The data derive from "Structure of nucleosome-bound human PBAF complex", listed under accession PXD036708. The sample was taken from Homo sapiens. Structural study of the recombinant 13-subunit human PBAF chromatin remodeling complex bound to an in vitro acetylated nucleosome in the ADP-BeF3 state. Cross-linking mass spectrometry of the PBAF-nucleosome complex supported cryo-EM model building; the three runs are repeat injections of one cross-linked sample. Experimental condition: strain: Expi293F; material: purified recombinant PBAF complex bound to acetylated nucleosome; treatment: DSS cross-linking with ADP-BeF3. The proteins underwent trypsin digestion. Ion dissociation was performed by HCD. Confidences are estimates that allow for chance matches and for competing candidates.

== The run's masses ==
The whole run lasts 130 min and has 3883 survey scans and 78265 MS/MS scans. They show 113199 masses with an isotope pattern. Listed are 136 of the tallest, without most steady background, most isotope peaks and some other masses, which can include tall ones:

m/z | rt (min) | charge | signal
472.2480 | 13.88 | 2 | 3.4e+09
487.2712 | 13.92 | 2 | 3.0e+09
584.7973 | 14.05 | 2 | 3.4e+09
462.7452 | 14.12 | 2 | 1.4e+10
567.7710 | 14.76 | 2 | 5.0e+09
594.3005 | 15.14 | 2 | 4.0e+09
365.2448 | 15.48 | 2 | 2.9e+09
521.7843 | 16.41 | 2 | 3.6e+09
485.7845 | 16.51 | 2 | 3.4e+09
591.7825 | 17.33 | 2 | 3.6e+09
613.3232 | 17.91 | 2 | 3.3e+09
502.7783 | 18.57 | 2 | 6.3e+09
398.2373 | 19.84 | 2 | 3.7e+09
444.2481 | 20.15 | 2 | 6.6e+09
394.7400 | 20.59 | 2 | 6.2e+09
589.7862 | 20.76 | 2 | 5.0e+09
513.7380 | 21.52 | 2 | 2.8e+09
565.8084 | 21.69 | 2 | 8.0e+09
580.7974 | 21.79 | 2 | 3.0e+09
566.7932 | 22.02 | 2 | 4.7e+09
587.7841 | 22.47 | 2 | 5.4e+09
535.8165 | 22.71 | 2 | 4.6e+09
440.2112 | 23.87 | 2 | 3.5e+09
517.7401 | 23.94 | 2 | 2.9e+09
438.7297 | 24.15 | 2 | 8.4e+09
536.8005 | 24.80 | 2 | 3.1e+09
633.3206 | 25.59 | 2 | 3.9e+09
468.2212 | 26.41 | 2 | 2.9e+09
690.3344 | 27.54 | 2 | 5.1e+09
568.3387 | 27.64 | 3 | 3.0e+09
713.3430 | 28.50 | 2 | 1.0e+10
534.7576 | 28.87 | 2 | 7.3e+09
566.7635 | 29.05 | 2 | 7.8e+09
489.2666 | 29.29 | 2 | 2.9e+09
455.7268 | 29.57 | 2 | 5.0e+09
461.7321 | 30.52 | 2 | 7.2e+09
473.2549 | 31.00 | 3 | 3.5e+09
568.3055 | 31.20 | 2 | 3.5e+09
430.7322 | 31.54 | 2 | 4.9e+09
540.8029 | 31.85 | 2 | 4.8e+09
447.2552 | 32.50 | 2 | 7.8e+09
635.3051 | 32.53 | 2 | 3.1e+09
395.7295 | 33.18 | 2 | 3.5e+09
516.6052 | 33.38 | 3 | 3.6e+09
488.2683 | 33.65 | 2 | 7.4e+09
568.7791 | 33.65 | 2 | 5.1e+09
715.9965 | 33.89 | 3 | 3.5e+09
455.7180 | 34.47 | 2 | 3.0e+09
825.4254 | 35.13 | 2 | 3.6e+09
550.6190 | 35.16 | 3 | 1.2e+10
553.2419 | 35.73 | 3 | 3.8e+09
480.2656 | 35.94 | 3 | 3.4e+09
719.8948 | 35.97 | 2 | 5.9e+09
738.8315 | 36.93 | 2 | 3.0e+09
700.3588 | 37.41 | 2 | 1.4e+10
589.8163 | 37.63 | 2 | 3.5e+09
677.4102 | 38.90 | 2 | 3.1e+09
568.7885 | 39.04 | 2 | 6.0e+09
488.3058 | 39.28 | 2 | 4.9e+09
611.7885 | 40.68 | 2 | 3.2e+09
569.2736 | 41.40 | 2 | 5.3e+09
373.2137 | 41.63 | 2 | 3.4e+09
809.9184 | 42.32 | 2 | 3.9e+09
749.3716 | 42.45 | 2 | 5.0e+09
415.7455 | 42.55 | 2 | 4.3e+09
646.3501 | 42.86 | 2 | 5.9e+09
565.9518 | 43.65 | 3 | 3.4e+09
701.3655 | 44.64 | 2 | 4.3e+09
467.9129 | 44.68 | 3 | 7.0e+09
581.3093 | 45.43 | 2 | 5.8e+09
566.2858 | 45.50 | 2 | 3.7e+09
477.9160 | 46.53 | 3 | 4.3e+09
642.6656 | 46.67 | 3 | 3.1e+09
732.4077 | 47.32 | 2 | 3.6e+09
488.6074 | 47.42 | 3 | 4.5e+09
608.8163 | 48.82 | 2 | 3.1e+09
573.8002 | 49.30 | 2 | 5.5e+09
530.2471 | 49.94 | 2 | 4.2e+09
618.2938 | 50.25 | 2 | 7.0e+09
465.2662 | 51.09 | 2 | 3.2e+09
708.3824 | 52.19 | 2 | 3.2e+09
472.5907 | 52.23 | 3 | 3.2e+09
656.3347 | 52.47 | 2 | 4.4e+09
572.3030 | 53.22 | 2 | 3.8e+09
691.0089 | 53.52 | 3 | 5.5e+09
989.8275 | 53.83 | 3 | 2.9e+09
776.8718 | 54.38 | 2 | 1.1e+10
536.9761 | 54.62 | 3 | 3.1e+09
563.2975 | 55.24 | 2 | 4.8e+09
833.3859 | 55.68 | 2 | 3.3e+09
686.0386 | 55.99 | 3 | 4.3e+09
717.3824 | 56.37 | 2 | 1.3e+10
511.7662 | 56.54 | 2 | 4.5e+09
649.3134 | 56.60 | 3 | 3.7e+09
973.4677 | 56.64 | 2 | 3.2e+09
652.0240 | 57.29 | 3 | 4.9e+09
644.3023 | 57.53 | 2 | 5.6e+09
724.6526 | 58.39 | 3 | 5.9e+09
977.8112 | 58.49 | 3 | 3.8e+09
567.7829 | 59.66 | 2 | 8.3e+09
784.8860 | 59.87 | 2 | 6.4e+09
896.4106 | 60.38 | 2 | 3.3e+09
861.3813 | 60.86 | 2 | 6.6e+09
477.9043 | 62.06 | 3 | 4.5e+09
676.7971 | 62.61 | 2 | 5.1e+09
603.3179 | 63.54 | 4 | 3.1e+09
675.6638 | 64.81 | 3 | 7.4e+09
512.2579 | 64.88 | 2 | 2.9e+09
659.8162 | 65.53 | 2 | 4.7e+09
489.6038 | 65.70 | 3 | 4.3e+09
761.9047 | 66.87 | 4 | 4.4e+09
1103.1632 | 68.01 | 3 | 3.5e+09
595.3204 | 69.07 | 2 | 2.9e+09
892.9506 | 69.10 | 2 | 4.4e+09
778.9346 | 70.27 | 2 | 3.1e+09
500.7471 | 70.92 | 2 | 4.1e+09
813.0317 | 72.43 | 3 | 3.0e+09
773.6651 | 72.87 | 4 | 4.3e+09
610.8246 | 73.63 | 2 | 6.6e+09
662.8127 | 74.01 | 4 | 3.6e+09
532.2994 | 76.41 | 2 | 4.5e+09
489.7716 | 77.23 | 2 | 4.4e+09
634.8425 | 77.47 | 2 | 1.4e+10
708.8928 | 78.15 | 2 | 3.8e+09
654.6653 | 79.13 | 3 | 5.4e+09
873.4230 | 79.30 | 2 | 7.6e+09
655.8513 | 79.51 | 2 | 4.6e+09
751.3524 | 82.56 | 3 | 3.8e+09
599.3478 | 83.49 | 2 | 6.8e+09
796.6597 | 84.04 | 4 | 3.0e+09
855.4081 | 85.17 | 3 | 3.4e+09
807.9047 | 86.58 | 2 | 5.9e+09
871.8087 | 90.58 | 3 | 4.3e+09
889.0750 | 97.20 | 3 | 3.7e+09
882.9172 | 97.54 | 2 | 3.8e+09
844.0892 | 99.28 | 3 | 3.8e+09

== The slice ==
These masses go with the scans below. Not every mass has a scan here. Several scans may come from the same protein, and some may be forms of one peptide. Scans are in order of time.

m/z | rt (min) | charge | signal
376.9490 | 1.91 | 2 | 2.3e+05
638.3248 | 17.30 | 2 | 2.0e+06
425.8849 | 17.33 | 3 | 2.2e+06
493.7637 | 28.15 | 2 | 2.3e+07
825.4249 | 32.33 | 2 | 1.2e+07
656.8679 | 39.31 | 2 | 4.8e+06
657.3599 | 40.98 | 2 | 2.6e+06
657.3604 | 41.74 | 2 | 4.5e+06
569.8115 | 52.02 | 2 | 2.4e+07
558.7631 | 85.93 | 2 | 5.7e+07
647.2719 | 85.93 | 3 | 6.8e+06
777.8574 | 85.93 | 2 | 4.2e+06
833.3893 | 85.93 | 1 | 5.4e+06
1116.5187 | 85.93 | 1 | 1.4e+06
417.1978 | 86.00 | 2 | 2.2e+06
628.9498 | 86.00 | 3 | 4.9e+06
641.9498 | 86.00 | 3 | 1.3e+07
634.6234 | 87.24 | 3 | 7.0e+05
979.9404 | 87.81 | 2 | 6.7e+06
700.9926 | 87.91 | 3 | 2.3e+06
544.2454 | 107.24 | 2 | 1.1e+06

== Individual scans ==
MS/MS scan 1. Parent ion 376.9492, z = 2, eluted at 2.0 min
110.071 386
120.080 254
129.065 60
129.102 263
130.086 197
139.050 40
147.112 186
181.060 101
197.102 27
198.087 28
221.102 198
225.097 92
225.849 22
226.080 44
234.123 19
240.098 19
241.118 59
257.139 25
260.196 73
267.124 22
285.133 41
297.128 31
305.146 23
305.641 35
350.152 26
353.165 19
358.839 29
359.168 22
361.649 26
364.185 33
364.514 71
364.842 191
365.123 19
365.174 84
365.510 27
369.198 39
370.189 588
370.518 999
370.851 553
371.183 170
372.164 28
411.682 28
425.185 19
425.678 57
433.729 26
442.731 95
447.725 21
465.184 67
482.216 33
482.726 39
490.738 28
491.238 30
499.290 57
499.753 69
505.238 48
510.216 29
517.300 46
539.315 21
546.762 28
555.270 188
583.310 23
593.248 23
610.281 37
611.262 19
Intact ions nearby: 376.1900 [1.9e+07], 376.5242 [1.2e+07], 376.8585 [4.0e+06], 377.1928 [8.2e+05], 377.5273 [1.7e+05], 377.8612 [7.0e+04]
Proposed sequence: no confident match

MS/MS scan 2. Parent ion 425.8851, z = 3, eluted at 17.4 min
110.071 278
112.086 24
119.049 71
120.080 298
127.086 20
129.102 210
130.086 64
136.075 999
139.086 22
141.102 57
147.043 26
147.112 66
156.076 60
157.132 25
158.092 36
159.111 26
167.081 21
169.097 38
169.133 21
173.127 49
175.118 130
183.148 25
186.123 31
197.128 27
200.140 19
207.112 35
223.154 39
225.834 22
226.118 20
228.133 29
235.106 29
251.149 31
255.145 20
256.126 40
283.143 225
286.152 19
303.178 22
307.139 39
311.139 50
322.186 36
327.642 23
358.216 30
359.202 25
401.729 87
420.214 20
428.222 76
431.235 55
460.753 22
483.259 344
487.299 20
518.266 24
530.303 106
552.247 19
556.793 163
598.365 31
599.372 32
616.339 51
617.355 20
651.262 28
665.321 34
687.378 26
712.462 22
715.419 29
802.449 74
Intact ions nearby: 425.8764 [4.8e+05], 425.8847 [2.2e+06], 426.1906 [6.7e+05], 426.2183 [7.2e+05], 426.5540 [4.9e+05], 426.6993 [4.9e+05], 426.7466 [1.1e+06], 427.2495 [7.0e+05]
Proposed sequence: YFYSK(cam)VQQR
Posterior probability: 0.90
Explained peaks:
110.071 278 ?
112.086 24 imm(R-NH3)
119.049 71 ?
120.080 298 imm(F)
127.086 20 ?
129.102 210 ?
130.086 64 ?
136.075 999 imm(Y)
139.086 22 ?
141.102 57 ?
147.043 26 ?
147.112 66 ?
156.076 60 ?
157.132 25 ?
158.092 36 y1-NH3
159.111 26 ?
167.081 21 ?
169.097 38 ?
169.133 21 ?
173.127 49 ?
175.118 130 y1
183.148 25 ?
186.123 31 ?
197.128 27 ?
200.140 19 int. VQ-CO
207.112 35 ?
223.154 39 ?
225.834 22 ?
226.118 20 ?
228.133 29 int. VQ
235.106 29 ?
251.149 31 ?
255.145 20 ?
256.126 40 ?
283.143 225 a2
286.152 19 y2-NH3
303.178 22 y2
307.139 39 ?
311.139 50 b2
322.186 36 ?
327.642 23 ?
358.216 30 y5^2
359.202 25 ?
401.729 87 y6^2
420.214 20 p-NH3^3
428.222 76 ?
431.235 55 y3
460.753 22 ?
483.259 344 y7^2
487.299 20 ?
518.266 24 ?
530.303 106 y4
552.247 19 ?
556.793 163 y8^2
598.365 31 ?
599.372 32 ?
616.339 51 ?
617.355 20 ?
651.262 28 ?
665.321 34 ?
687.378 26 ?
712.462 22 ?
715.419 29 y5
802.449 74 y6

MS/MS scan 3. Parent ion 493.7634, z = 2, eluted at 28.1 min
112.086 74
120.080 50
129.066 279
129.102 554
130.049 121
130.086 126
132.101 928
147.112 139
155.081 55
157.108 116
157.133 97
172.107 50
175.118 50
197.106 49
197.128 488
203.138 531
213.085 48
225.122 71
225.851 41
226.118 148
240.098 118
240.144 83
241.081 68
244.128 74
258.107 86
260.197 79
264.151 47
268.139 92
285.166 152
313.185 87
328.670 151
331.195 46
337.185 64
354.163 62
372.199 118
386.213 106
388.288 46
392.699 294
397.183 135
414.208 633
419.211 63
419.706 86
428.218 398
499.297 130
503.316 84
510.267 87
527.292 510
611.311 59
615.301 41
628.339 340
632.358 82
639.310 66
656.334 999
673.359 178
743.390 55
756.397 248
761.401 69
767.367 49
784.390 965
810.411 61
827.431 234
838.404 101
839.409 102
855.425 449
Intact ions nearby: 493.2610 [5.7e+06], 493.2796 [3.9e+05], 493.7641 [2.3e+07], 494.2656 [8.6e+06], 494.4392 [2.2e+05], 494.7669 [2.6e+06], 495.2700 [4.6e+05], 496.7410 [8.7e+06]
Proposed sequence: RQELEQAL
Posterior probability: 0.99
Explained peaks:
112.086 74 imm(R-NH3)
120.080 50 ?
129.066 279 ?
129.102 554 ?
130.049 121 ?
130.086 126 ?
132.101 928 y1
147.112 139 ?
155.081 55 ?
157.108 116 ?
157.133 97 ?
172.107 50 ?
175.118 50 ?
197.106 49 ?
197.128 488 ?
203.138 531 y2
213.085 48 ?
225.122 71 ?
225.851 41 ?
226.118 148 ?
240.098 118 int. QE-H2O
240.144 83 ?
241.081 68 ?
244.128 74 ?
258.107 86 int. QE
260.197 79 ?
264.151 47 b4^2
268.139 92 b2-NH3
285.166 152 b2
313.185 87 y3-H2O
328.670 151 b5^2
331.195 46 y3
337.185 64 ?
354.163 62 ?
372.199 118 ?
386.213 106 a3
388.288 46 ?
392.699 294 b6^2
397.183 135 b3-NH3
414.208 633 b3
419.211 63 b7-H2O^2
419.706 86 b7-NH3^2
428.218 398 b7^2
499.297 130 a4
503.316 84 ?
510.267 87 b4-NH3
527.292 510 b4
611.311 59 ?
615.301 41 ?
628.339 340 a5
632.358 82 ?
639.310 66 b5-NH3
656.334 999 b5
673.359 178 ?
743.390 55 ?
756.397 248 a6
761.401 69 ?
767.367 49 b6-NH3
784.390 965 b6
810.411 61 ?
827.431 234 a7
838.404 101 b7-NH3
839.409 102 b7-NH3 M+1
855.425 449 b7

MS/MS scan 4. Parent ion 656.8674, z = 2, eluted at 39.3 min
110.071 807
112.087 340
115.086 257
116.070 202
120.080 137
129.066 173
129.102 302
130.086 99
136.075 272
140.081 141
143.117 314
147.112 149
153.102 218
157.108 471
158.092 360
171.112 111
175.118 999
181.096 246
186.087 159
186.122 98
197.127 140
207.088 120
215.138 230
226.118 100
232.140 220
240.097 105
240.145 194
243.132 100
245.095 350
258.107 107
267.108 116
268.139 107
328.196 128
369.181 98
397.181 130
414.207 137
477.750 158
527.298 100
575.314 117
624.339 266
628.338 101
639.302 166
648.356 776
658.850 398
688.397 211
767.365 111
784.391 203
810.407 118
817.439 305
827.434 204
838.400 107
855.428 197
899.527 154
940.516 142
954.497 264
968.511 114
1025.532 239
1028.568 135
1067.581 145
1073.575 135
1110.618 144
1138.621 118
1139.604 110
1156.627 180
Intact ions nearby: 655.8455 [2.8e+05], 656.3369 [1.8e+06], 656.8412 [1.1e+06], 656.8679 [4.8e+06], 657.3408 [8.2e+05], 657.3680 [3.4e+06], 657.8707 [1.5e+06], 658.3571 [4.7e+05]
Against scan 3, this peptide measures about 326.21 Da heavier. Shared peaks include that scan's b3, b6 and b7.
Proposed sequence: RQELEQALGIR
Posterior probability: 0.99
Explained peaks:
110.071 807 ?
112.087 340 imm(R-NH3)
115.086 257 ?
116.070 202 ?
120.080 137 ?
129.066 173 ?
129.102 302 ?
130.086 99 ?
136.075 272 ?
140.081 141 ?
143.117 314 ?
147.112 149 ?
153.102 218 ?
157.108 471 y1-H2O
158.092 360 y1-NH3
171.112 111 ?
175.118 999 y1
181.096 246 ?
186.087 159 ?
186.122 98 ?
197.127 140 ?
207.088 120 ?
215.138 230 ?
226.118 100 ?
232.140 220 ?
240.097 105 ?
240.145 194 ?
243.132 100 ?
245.095 350 ?
258.107 107 ?
267.108 116 ?
268.139 107 b2-NH3
328.196 128 y3-NH3
369.181 98 ?
397.181 130 b3-NH3
414.207 137 b3
477.750 158 ?
527.298 100 ?
575.314 117 ?
624.339 266 ?
628.338 101 ?
639.302 166 b5-NH3
648.356 776 p-NH3^2
658.850 398 ?
688.397 211 ?
767.365 111 b6-NH3
784.391 203 b6
810.407 118 ?
817.439 305 ?
827.434 204 a7
838.400 107 b7-NH3
855.428 197 b7
899.527 154 y8
940.516 142 a8
954.497 264 ?
968.511 114 b8
1025.532 239 b9
1028.568 135 y9
1067.581 145 ?
1073.575 135 ?
1110.618 144 a10
1138.621 118 b10
1139.604 110 y10-NH3
1156.627 180 y10

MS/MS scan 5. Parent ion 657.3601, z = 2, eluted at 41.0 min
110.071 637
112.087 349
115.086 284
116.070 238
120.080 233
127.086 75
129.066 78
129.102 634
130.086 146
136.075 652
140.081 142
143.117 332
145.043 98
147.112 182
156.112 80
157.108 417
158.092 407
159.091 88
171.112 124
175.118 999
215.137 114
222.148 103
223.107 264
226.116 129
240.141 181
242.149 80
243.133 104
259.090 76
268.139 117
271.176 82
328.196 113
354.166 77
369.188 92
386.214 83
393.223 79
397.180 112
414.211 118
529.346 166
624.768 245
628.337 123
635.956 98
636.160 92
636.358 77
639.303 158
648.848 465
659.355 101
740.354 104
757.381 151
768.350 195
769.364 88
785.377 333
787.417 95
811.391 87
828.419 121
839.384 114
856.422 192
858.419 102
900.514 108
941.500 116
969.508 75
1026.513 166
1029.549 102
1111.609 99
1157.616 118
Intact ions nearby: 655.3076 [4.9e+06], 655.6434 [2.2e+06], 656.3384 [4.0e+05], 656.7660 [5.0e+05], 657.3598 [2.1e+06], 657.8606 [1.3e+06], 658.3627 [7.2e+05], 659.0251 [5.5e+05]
Relative to scan 4, the neutral mass is about 0.99 Da heavier. The peaks in common include that scan's b3 and y1. Moved by the same mass: that scan's b6 to 785.377, b7 to 856.422, b8 to 969.508, b9 to 1026.513, y8 to 900.514.
Proposed sequence: RQELEQ(deam)ALGIR
Posterior probability: 0.99
Explained peaks:
110.071 637 ?
112.087 349 imm(R-NH3)
115.086 284 ?
116.070 238 ?
120.080 233 ?
127.086 75 ?
129.066 78 ?
129.102 634 ?
130.086 146 ?
136.075 652 ?
140.081 142 ?
143.117 332 ?
145.043 98 ?
147.112 182 ?
156.112 80 ?
157.108 417 y1-H2O
158.092 407 y1-NH3
159.091 88 ?
171.112 124 ?
175.118 999 y1
215.137 114 ?
222.148 103 ?
223.107 264 ?
226.116 129 ?
240.141 181 ?
242.149 80 int. ALG
243.133 104 ?
259.090 76 ?
268.139 117 b2-NH3
271.176 82 y2-NH3
328.196 113 y3-NH3
354.166 77 ?
369.188 92 ?
386.214 83 a3
393.223 79 ?
397.180 112 b3-NH3
414.211 118 b3
529.346 166 y5
624.768 245 ?
628.337 123 ?
635.956 98 ?
636.160 92 ?
636.358 77 ?
639.303 158 b5-NH3
648.848 465 p-NH3^2
659.355 101 ?
740.354 104 ?
757.381 151 a6
768.350 195 b6-NH3
769.364 88 ?
785.377 333 b6
787.417 95 y7
811.391 87 ?
828.419 121 a7
839.384 114 b7-NH3
856.422 192 b7
858.419 102 ?
900.514 108 y8
941.500 116 a8
969.508 75 b8
1026.513 166 b9
1029.549 102 y9
1111.609 99 ?
1157.616 118 y10

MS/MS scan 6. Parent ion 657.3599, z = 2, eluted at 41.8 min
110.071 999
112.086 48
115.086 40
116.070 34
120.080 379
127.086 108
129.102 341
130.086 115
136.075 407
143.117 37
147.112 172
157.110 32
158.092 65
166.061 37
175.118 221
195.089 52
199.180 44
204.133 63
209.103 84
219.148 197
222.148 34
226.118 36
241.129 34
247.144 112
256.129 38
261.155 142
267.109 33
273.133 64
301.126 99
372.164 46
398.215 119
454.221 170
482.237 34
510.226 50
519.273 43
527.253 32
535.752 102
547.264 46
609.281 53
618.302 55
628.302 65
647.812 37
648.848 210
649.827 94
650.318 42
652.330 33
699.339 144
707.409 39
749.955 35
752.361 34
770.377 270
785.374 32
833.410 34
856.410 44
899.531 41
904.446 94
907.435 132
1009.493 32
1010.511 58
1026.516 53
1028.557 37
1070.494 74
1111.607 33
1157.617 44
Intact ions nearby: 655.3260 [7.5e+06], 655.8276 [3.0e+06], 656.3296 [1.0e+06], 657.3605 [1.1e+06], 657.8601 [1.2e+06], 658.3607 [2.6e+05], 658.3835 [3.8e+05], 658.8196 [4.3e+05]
The same precursor as scan 5. A modification may sit on another residue here, which would move the fragments between the two sites. Shared peaks include scan 5's b6, b7, b9, y1 and y10.
Proposed sequence: RQ(deam)ELEQALGIR
Posterior probability: 0.90
Explained peaks:
110.071 999 ?
112.086 48 imm(R-NH3)
115.086 40 ?
116.070 34 ?
120.080 379 ?
127.086 108 ?
129.102 341 ?
130.086 115 ?
136.075 407 ?
143.117 37 ?
147.112 172 ?
157.110 32 ?
158.092 65 y1-NH3
166.061 37 ?
175.118 221 y1
195.089 52 ?
199.180 44 ?
204.133 63 ?
209.103 84 ?
219.148 197 ?
222.148 34 ?
226.118 36 ?
241.129 34 ?
247.144 112 ?
256.129 38 ?
261.155 142 ?
267.109 33 ?
273.133 64 ?
301.126 99 ?
372.164 46 ?
398.215 119 ?
454.221 170 ?
482.237 34 ?
510.226 50 ?
519.273 43 ?
527.253 32 ?
535.752 102 ?
547.264 46 ?
609.281 53 ?
618.302 55 ?
628.302 65 ?
647.812 37 ?
648.848 210 p-NH3^2
649.827 94 ?
650.318 42 ?
652.330 33 ?
699.339 144 ?
707.409 39 ?
749.955 35 ?
752.361 34 ?
770.377 270 ?
785.374 32 b6
833.410 34 ?
856.410 44 b7
899.531 41 y8
904.446 94 ?
907.435 132 ?
1009.493 32 b9-NH3
1010.511 58 ?
1026.516 53 b9
1028.557 37 y9
1070.494 74 ?
1111.607 33 ?
1157.617 44 y10

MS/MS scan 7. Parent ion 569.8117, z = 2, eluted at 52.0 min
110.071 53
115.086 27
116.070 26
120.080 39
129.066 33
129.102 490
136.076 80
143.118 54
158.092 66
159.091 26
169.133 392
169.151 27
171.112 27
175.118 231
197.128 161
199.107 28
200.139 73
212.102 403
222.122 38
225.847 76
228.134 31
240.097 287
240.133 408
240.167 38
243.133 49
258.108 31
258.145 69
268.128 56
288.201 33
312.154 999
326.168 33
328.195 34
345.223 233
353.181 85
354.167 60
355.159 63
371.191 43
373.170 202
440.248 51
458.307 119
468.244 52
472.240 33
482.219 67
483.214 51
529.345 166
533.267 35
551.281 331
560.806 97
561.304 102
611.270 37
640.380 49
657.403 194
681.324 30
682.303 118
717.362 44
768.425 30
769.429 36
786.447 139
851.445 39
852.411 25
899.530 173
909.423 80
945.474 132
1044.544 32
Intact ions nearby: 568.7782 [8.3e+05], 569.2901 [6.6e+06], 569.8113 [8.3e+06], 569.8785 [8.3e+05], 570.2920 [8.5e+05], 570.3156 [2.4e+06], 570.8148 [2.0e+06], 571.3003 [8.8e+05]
Relative to scan 4, this peptide measures about 174.11 Da lighter. Shared peaks include that scan's y1 and y8. Moved by the same mass: that scan's b3 to 240.097 (b2 here), b7 to 681.324 (b6 here).
Proposed sequence: QE(-h2o)LEQALGIR
Posterior probability: 0.85
Explained peaks:
110.071 53 ?
115.086 27 ?
116.070 26 ?
120.080 39 ?
129.066 33 ?
129.102 490 ?
136.076 80 ?
143.118 54 ?
158.092 66 y1-NH3
159.091 26 ?
169.133 392 ?
169.151 27 ?
171.112 27 ?
175.118 231 y1
197.128 161 ?
199.107 28 ?
200.139 73 ?
212.102 403 a2
222.122 38 ?
225.847 76 ?
228.134 31 ?
240.097 287 b2
240.133 408 ?
240.167 38 ?
243.133 49 ?
258.108 31 ?
258.145 69 ?
268.128 56 ?
288.201 33 y2
312.154 999 ?
326.168 33 ?
328.195 34 y3-NH3
345.223 233 y3
353.181 85 b3
354.167 60 int. E(-h2o)LE
355.159 63 ?
371.191 43 int. LEQ
373.170 202 ?
440.248 51 ?
458.307 119 y4
468.244 52 ?
472.240 33 ?
482.219 67 b4
483.214 51 ?
529.345 166 y5
533.267 35 ?
551.281 331 ?
560.806 97 p-H2O^2
561.304 102 p-NH3^2
611.270 37 ?
640.380 49 y6-NH3
657.403 194 y6
681.324 30 b6
682.303 118 ?
717.362 44 ?
768.425 30 ?
769.429 36 ?
786.447 139 y7
851.445 39 ?
852.411 25 ?
899.530 173 y8
909.423 80 ?
945.474 132 ?
1044.544 32 ?

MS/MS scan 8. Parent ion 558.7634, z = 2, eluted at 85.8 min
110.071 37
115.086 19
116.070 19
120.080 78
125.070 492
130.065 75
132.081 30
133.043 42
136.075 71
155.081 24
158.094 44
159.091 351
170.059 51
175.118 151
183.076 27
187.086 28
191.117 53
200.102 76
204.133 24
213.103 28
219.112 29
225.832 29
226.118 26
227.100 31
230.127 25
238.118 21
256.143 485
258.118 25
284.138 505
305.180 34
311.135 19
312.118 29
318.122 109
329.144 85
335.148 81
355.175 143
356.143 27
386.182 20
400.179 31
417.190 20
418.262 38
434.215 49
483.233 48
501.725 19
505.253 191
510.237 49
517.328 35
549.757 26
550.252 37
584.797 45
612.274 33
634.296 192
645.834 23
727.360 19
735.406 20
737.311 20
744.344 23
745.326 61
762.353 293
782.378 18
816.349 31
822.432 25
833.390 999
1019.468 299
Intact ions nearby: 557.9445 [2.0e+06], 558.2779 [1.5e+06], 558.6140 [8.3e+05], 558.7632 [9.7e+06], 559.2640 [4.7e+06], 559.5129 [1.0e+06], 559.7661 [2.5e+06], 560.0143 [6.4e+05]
Proposed sequence: PWAQEAVC(cam)R
Posterior probability: 0.99
Explained peaks:
110.071 37 ?
115.086 19 ?
116.070 19 ?
120.080 78 ?
125.070 492 ?
130.065 75 ?
132.081 30 ?
133.043 42 imm(C(cam))
136.075 71 ?
155.081 24 ?
158.094 44 y1-NH3
159.091 351 imm(W)
170.059 51 ?
175.118 151 y1
183.076 27 ?
187.086 28 ?
191.117 53 ?
200.102 76 int. AQ
204.133 24 ?
213.103 28 ?
219.112 29 ?
225.832 29 ?
226.118 26 ?
227.100 31 ?
230.127 25 ?
238.118 21 ?
256.143 485 a2
258.118 25 ?
284.138 505 b2
305.180 34 ?
311.135 19 int. AQE-H2O
312.118 29 ?
318.122 109 y2-NH3
329.144 85 int. AQE
335.148 81 y2
355.175 143 b3
356.143 27 ?
386.182 20 int. WAQ
400.179 31 int. AQEA
417.190 20 y3-NH3
418.262 38 ?
434.215 49 y3
483.233 48 b4
501.725 19 y8-NH3^2
505.253 191 y4
510.237 49 y8^2
517.328 35 ?
549.757 26 p-H2O^2
550.252 37 p-NH3^2
584.797 45 ?
612.274 33 b5
634.296 192 y5
645.834 23 ?
727.360 19 ?
735.406 20 ?
737.311 20 ?
744.344 23 y6-H2O
745.326 61 y6-NH3
762.353 293 y6
782.378 18 b7
816.349 31 ?
822.432 25 ?
833.390 999 y7
1019.468 299 y8

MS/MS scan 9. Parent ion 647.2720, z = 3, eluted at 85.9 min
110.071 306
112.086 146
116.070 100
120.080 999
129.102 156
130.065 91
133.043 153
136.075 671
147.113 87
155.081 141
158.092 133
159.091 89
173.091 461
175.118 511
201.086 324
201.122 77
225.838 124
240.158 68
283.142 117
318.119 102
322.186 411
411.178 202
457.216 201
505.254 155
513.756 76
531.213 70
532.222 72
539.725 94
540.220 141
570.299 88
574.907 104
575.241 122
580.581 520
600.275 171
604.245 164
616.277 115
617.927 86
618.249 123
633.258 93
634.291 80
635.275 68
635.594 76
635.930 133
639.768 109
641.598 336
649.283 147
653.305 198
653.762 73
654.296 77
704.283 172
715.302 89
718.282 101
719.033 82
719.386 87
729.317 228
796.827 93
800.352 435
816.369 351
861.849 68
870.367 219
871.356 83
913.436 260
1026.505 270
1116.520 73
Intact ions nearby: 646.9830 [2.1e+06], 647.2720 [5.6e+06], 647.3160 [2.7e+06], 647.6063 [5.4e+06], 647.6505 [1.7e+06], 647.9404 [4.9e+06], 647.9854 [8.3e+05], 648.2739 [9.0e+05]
Proposed sequence: no confident match

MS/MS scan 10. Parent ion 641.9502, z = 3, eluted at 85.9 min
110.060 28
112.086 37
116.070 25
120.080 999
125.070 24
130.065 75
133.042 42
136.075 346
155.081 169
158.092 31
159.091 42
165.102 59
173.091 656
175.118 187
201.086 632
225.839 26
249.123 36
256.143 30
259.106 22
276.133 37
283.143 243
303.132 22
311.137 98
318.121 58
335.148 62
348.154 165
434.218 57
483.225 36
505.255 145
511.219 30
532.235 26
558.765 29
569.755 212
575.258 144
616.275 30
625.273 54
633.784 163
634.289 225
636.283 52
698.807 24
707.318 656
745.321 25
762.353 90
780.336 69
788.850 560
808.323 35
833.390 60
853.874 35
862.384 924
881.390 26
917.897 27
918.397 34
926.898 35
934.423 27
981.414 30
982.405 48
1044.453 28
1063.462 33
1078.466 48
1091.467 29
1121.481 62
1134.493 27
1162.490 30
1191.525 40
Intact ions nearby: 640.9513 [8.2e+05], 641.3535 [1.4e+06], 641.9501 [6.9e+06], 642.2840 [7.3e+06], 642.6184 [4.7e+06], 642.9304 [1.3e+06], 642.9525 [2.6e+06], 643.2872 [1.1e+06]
Proposed sequence: unidentified

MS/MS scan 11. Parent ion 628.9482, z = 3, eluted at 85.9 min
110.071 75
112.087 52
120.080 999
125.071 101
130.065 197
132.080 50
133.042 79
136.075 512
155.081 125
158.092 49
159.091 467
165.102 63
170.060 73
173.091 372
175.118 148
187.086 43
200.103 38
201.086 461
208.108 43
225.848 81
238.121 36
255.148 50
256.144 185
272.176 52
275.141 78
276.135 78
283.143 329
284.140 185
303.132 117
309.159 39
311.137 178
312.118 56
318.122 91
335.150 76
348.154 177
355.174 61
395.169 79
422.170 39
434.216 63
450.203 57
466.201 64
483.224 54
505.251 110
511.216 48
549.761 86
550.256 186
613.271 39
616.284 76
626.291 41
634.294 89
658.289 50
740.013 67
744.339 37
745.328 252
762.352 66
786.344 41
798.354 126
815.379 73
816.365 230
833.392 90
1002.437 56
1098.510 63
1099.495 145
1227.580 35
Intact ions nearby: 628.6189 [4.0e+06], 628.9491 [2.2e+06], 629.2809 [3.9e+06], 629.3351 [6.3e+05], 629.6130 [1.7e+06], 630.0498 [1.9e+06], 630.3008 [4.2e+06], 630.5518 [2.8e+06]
Proposed sequence: unknown

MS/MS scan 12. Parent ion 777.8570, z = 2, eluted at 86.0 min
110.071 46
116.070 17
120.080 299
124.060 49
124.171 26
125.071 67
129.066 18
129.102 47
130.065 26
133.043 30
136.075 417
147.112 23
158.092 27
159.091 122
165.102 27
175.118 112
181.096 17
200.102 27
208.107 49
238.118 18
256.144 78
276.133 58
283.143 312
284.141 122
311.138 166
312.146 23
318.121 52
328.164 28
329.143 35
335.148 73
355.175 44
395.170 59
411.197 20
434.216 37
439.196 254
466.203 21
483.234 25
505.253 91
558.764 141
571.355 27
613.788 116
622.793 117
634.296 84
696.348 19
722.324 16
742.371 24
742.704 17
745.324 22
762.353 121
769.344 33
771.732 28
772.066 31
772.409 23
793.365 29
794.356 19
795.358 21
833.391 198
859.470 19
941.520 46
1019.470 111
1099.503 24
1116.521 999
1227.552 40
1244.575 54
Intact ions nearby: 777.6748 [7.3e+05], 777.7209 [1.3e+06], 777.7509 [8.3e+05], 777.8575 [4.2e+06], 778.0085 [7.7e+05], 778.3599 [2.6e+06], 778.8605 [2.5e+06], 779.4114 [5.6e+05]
Relative to scan 8, the neutral mass is about 438.19 Da heavier. The two peak together, so the shorter may have broken off the longer in the ion source. Recurring here: that scan's y1, y2, y3, y4, y5, y6, y7 and y8. Shifted by that mass: that scan's b2 to 722.324 (b5 here), b3 to 793.365 (b6 here).
Proposed sequence: YFQPWAQEAVC(cam)R
Posterior probability: 0.99
Explained peaks:
110.071 46 ?
116.070 17 ?
120.080 299 imm(F)
124.060 49 ?
124.171 26 ?
125.071 67 ?
129.066 18 ?
129.102 47 ?
130.065 26 ?
133.043 30 imm(C(cam))
136.075 417 imm(Y)
147.112 23 ?
158.092 27 y1-NH3
159.091 122 imm(W)
165.102 27 ?
175.118 112 y1
181.096 17 ?
200.102 27 int. AQ
208.107 49 ?
238.118 18 ?
256.144 78 ?
276.133 58 int. FQ
283.143 312 a2
284.141 122 ?
311.138 166 b2
312.146 23 ?
318.121 52 y2-NH3
328.164 28 ?
329.143 35 int. AQE
335.148 73 y2
355.175 44 int. PWA
395.170 59 ?
411.197 20 a3
434.216 37 y3
439.196 254 b3
466.203 21 ?
483.234 25 int. QPWA
505.253 91 y4
558.764 141 y9^2
571.355 27 ?
613.788 116 y10-H2O^2
622.793 117 y10^2
634.296 84 y5
696.348 19 ?
722.324 16 b5
742.371 24 ?
742.704 17 ?
745.324 22 y6-NH3
762.353 121 y6
769.344 33 p-NH3^2
771.732 28 ?
772.066 31 ?
772.409 23 ?
793.365 29 b6
794.356 19 ?
795.358 21 ?
833.391 198 y7
859.470 19 ?
941.520 46 ?
1019.470 111 y8
1099.503 24 y9-NH3
1116.521 999 y9
1227.552 40 y10-NH3
1244.575 54 y10

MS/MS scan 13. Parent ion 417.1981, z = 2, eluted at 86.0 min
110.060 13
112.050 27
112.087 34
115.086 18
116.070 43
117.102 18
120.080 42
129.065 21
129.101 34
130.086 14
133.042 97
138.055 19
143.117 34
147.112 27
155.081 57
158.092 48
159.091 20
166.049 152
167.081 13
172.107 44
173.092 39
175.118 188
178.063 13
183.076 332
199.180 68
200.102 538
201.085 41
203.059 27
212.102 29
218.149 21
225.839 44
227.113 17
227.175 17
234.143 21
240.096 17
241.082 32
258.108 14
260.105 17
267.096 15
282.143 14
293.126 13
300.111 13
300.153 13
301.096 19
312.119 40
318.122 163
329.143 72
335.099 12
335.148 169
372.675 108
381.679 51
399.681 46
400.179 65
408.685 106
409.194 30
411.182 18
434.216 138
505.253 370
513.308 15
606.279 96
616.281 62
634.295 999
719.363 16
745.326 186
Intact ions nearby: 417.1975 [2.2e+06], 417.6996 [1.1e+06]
Against scan 8, the neutral mass is about 283.13 Da lighter. Shared peaks include that scan's y1, y2, y3, y4 and y5. Shifted by that mass: scan 8's b4 to 200.102 (b2 here), b5 to 329.143 (b3 here).
Proposed sequence: AQEAVC(cam)R
Posterior probability: 0.99
Explained peaks:
110.060 13 ?
112.050 27 ?
112.087 34 imm(R-NH3)
115.086 18 ?
116.070 43 ?
117.102 18 ?
120.080 42 ?
129.065 21 ?
129.101 34 ?
130.086 14 ?
133.042 97 imm(C(cam))
138.055 19 ?
143.117 34 ?
147.112 27 ?
155.081 57 ?
158.092 48 y1-NH3
159.091 20 ?
166.049 152 ?
167.081 13 ?
172.107 44 a2
173.092 39 int. EA-CO
175.118 188 y1
178.063 13 ?
183.076 332 b2-NH3
199.180 68 ?
200.102 538 b2
201.085 41 int. EA
203.059 27 ?
212.102 29 ?
218.149 21 ?
225.839 44 ?
227.113 17 ?
227.175 17 ?
234.143 21 ?
240.096 17 int. QE-H2O
241.082 32 ?
258.108 14 int. QE
260.105 17 int. VC(cam)
267.096 15 ?
282.143 14 int. EAV-H2O
293.126 13 ?
300.111 13 ?
300.153 13 int. EAV
301.096 19 ?
312.119 40 b3-NH3
318.122 163 y2-NH3
329.143 72 b3
335.099 12 ?
335.148 169 y2
372.675 108 y6-H2O^2
381.679 51 y6^2
399.681 46 ?
400.179 65 b4
408.685 106 p-NH3^2
409.194 30 ?
411.182 18 ?
434.216 138 y3
505.253 370 y4
513.308 15 ?
606.279 96 ?
616.281 62 y5-H2O
634.295 999 y5
719.363 16 ?
745.326 186 y6-NH3

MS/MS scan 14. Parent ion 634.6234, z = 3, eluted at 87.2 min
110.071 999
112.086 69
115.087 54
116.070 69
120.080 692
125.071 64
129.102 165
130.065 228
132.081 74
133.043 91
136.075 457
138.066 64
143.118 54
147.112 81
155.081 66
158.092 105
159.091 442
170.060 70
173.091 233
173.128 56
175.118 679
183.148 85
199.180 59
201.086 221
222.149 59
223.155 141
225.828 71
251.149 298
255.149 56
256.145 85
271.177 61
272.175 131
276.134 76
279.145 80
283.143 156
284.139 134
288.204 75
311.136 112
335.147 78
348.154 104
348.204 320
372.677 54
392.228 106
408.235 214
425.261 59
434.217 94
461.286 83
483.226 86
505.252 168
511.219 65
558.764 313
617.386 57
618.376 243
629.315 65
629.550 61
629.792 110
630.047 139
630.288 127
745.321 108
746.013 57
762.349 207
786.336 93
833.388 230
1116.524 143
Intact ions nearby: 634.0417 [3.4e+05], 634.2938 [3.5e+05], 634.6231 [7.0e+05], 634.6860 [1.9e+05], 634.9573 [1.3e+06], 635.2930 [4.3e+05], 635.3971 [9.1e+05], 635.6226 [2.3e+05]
Against scan 12, the neutral mass is about 347.15 Da heavier. Shared peaks include scan 12's y1, y2, y3, y4, y6, y7, y9 and y9^2. Moved by the same mass: that scan's b3 to 786.336 (b6 here).
Proposed sequence: AEFYFQPWAQEAVC(cam)R
Posterior probability: 0.99
Explained peaks:
110.071 999 ?
112.086 69 imm(R-NH3)
115.087 54 ?
116.070 69 ?
120.080 692 imm(F)
125.071 64 ?
129.102 165 ?
130.065 228 ?
132.081 74 ?
133.043 91 imm(C(cam))
136.075 457 imm(Y)
138.066 64 ?
143.118 54 ?
147.112 81 ?
155.081 66 ?
158.092 105 y1-NH3
159.091 442 imm(W)
170.060 70 ?
173.091 233 a2
173.128 56 ?
175.118 679 y1
183.148 85 ?
199.180 59 ?
201.086 221 b2
222.149 59 ?
223.155 141 ?
225.828 71 ?
251.149 298 ?
255.149 56 ?
256.145 85 int. PW-CO
271.177 61 ?
272.175 131 ?
276.134 76 int. FQ
279.145 80 ?
283.143 156 int. FY-CO
284.139 134 int. PW
288.204 75 ?
311.136 112 int. FY
335.147 78 y2
348.154 104 b3
348.204 320 ?
372.677 54 y6-H2O^2
392.228 106 ?
408.235 214 ?
425.261 59 ?
434.217 94 y3
461.286 83 ?
483.226 86 ?
505.252 168 y4
511.219 65 b4
558.764 313 y9^2
617.386 57 ?
618.376 243 ?
629.315 65 ?
629.550 61 ?
629.792 110 ?
630.047 139 ?
630.288 127 ?
745.321 108 y6-NH3
746.013 57 ?
762.349 207 y6
786.336 93 b6
833.388 230 y7
1116.524 143 y9

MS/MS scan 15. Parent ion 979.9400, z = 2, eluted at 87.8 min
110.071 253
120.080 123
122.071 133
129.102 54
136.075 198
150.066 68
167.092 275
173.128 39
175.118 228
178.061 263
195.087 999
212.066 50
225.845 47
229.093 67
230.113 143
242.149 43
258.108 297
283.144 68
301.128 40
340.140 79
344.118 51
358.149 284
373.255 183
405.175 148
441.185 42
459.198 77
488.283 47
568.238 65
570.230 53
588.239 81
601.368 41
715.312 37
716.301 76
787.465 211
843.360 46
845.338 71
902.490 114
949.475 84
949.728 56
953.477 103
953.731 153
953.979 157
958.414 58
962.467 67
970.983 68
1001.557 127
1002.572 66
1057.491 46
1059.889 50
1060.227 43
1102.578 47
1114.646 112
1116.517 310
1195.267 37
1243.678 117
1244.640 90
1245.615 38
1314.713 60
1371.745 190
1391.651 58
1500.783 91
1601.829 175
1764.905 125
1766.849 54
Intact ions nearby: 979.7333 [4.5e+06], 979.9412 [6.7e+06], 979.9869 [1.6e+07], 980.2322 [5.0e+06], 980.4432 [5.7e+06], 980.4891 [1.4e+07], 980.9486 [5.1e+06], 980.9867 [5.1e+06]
Proposed sequence: (cam)-AEFYFQPWAQEAVC(cam)R
Posterior probability: 0.35
Explained peaks:
110.071 253 ?
120.080 123 imm(F)
122.071 133 ?
129.102 54 ?
136.075 198 imm(Y)
150.066 68 ?
167.092 275 ?
173.128 39 ?
175.118 228 y1
178.061 263 ?
195.087 999 ?
212.066 50 ?
225.845 47 ?
229.093 67 ?
230.113 143 a2
242.149 43 ?
258.108 297 b2
283.144 68 ?
301.128 40 ?
340.140 79 ?
344.118 51 ?
358.149 284 ?
373.255 183 ?
405.175 148 b3
441.185 42 ?
459.198 77 ?
488.283 47 ?
568.238 65 b4
570.230 53 ?
588.239 81 ?
601.368 41 ?
715.312 37 b5
716.301 76 ?
787.465 211 ?
843.360 46 b6
845.338 71 ?
902.490 114 ?
949.475 84 ?
949.728 56 ?
953.477 103 ?
953.731 153 ?
953.979 157 ?
958.414 58 ?
962.467 67 ?
970.983 68 ?
1001.557 127 ?
1002.572 66 ?
1057.491 46 ?
1059.889 50 ?
1060.227 43 ?
1102.578 47 ?
1114.646 112 ?
1116.517 310 y9
1195.267 37 ?
1243.678 117 ?
1244.640 90 ?
1245.615 38 ?
1314.713 60 ?
1371.745 190 ?
1391.651 58 y11
1500.783 91 ?
1601.829 175 ?
1764.905 125 ?
1766.849 54 ?

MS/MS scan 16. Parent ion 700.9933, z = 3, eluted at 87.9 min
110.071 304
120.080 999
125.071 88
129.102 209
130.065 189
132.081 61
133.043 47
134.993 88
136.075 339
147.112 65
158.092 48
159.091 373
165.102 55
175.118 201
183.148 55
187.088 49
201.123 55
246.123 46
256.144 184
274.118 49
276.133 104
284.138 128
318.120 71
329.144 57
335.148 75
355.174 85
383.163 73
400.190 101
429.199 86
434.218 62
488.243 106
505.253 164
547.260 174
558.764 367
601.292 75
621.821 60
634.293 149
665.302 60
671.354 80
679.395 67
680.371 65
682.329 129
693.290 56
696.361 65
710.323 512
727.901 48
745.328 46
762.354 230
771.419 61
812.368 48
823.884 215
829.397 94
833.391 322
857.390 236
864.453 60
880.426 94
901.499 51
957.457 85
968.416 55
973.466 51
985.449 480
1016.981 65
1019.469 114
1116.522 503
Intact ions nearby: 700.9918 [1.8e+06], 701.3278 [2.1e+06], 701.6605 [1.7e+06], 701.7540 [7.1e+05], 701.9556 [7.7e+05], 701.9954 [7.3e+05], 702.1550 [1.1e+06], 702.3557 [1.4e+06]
Against scan 14, the neutral mass is about 199.11 Da heavier. The peaks in common include scan 14's y1, y2, y3, y4, y6, y7, y9 and y9^2. Moved by the same mass: scan 14's b2 to 400.190 (b3 here), b3 to 547.260 (b4 here), b4 to 710.323 (b5 here), b6 to 985.449 (b7 here).
Proposed sequence: (carb)-RAEFYFQPWAQEAVC(cam)R
Posterior probability: 0.85
Explained peaks:
110.071 304 ?
120.080 999 imm(F)
125.071 88 ?
129.102 209 ?
130.065 189 ?
132.081 61 ?
133.043 47 imm(C(cam))
134.993 88 ?
136.075 339 imm(Y)
147.112 65 ?
158.092 48 y1-NH3
159.091 373 imm(W)
165.102 55 ?
175.118 201 y1
183.148 55 ?
187.088 49 ?
201.123 55 ?
246.123 46 ?
256.144 184 int. PW-CO
274.118 49 ?
276.133 104 int. FQ
284.138 128 int. PW
318.120 71 y2-NH3
329.144 57 int. AQE
335.148 75 y2
355.174 85 int. PWA
383.163 73 b3-NH3
400.190 101 b3
429.199 86 b6^2
434.218 62 y3
488.243 106 ?
505.253 164 y4
547.260 174 b4
558.764 367 y9^2
601.292 75 ?
621.821 60 ?
634.293 149 y5
665.302 60 ?
671.354 80 ?
679.395 67 ?
680.371 65 ?
682.329 129 a5
693.290 56 b5-NH3
696.361 65 ?
710.323 512 b5
727.901 48 ?
745.328 46 y6-NH3
762.354 230 y6
771.419 61 ?
812.368 48 ?
823.884 215 ?
829.397 94 a6
833.391 322 y7
857.390 236 b6
864.453 60 ?
880.426 94 ?
901.499 51 ?
957.457 85 a7
968.416 55 b7-NH3
973.466 51 ?
985.449 480 b7
1016.981 65 ?
1019.469 114 y8
1116.522 503 y9

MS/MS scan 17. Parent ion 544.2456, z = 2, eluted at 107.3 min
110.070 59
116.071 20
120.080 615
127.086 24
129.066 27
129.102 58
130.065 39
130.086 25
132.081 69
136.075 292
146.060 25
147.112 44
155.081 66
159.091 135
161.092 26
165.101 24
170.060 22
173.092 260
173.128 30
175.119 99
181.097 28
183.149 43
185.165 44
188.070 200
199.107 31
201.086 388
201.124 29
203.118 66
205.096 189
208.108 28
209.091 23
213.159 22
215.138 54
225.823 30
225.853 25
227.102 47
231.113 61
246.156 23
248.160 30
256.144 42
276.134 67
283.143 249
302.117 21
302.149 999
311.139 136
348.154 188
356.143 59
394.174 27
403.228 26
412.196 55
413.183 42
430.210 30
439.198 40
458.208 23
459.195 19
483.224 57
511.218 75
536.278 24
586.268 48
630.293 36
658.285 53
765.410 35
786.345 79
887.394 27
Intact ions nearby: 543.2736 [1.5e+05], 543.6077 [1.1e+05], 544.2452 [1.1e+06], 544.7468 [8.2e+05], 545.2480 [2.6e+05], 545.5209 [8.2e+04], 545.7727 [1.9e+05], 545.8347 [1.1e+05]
Against scan 14, the neutral mass is about 814.37 Da lighter. The peaks in common include scan 14's b2, b3, b4 and b6. Shifted by that mass: scan 14's y9 to 302.149 (y2 here).
Proposed sequence: AEFYFQPW
Posterior probability: 0.99
Explained peaks:
110.070 59 ?
116.071 20 ?
120.080 615 imm(F)
127.086 24 ?
129.066 27 ?
129.102 58 ?
130.065 39 ?
130.086 25 ?
132.081 69 ?
136.075 292 imm(Y)
146.060 25 ?
147.112 44 ?
155.081 66 ?
159.091 135 imm(W)
161.092 26 ?
165.101 24 ?
170.060 22 ?
173.092 260 a2
173.128 30 ?
175.119 99 ?
181.097 28 ?
183.149 43 ?
185.165 44 ?
188.070 200 ?
199.107 31 ?
201.086 388 b2
201.124 29 ?
203.118 66 ?
205.096 189 y1
208.108 28 ?
209.091 23 ?
213.159 22 ?
215.138 54 ?
225.823 30 ?
225.853 25 ?
227.102 47 ?
231.113 61 ?
246.156 23 ?
248.160 30 ?
256.144 42 ?
276.134 67 int. FQ
283.143 249 int. FY-CO
302.117 21 ?
302.149 999 y2
311.139 136 int. FY
348.154 188 b3
356.143 59 ?
394.174 27 ?
403.228 26 ?
412.196 55 y3-H2O
413.183 42 y3-NH3
430.210 30 y3
439.198 40 int. YFQ
458.208 23 int. FYF
459.195 19 ?
483.224 57 a4
511.218 75 b4
536.278 24 ?
586.268 48 int. FYFQ
630.293 36 a5
658.285 53 b5
765.410 35 ?
786.345 79 b6
887.394 27 ?

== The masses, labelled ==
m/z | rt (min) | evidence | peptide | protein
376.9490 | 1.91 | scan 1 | no label | -
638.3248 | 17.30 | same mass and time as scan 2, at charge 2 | YFYSK(cam)VQQR | SMARCD1
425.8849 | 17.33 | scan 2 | YFYSK(cam)VQQR | SMARCD1
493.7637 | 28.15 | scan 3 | RQELEQAL | SMARCD1
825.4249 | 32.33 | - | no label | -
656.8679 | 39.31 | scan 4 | RQELEQALGIR | SMARCD1
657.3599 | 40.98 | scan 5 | RQELEQ(deam)ALGIR | SMARCD1
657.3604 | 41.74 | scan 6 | RQ(deam)ELEQALGIR | SMARCD1
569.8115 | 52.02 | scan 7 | QE(-h2o)LEQALGIR | SMARCD1
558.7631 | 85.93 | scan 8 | PWAQEAVC(cam)R | SMARCD1
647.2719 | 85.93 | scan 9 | no label | -
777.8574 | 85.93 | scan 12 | YFQPWAQEAVC(cam)R | SMARCD1
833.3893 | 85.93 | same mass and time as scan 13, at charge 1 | AQEAVC(cam)R | SMARCD1
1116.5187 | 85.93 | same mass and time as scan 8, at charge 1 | PWAQEAVC(cam)R | SMARCD1
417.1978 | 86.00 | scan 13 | AQEAVC(cam)R | SMARCD1
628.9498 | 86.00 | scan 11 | no label | -
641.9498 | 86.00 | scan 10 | no label | -
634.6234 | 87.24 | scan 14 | AEFYFQPWAQEAVC(cam)R | SMARCD1
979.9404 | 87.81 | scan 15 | (cam)-AEFYFQPWAQEAVC(cam)R (only a guess) | SMARCD1, if the peptide is right
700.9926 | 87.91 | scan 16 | (carb)-RAEFYFQPWAQEAVC(cam)R | SMARCD1
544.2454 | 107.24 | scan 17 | AEFYFQPW | SMARCD1

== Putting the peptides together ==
- Scans 2, 3, 4, 5, 6, 7, 8, 12, 13, 14, 16 and 17: 10 peptides of SWI/SNF-related matrix-associated actin-dependent regulator of chromatin subfamily D member 1 (SMARCD1, Q96GM5). These scans cover residues 478-513 of its 515 residues. Scan 15 may belong here too.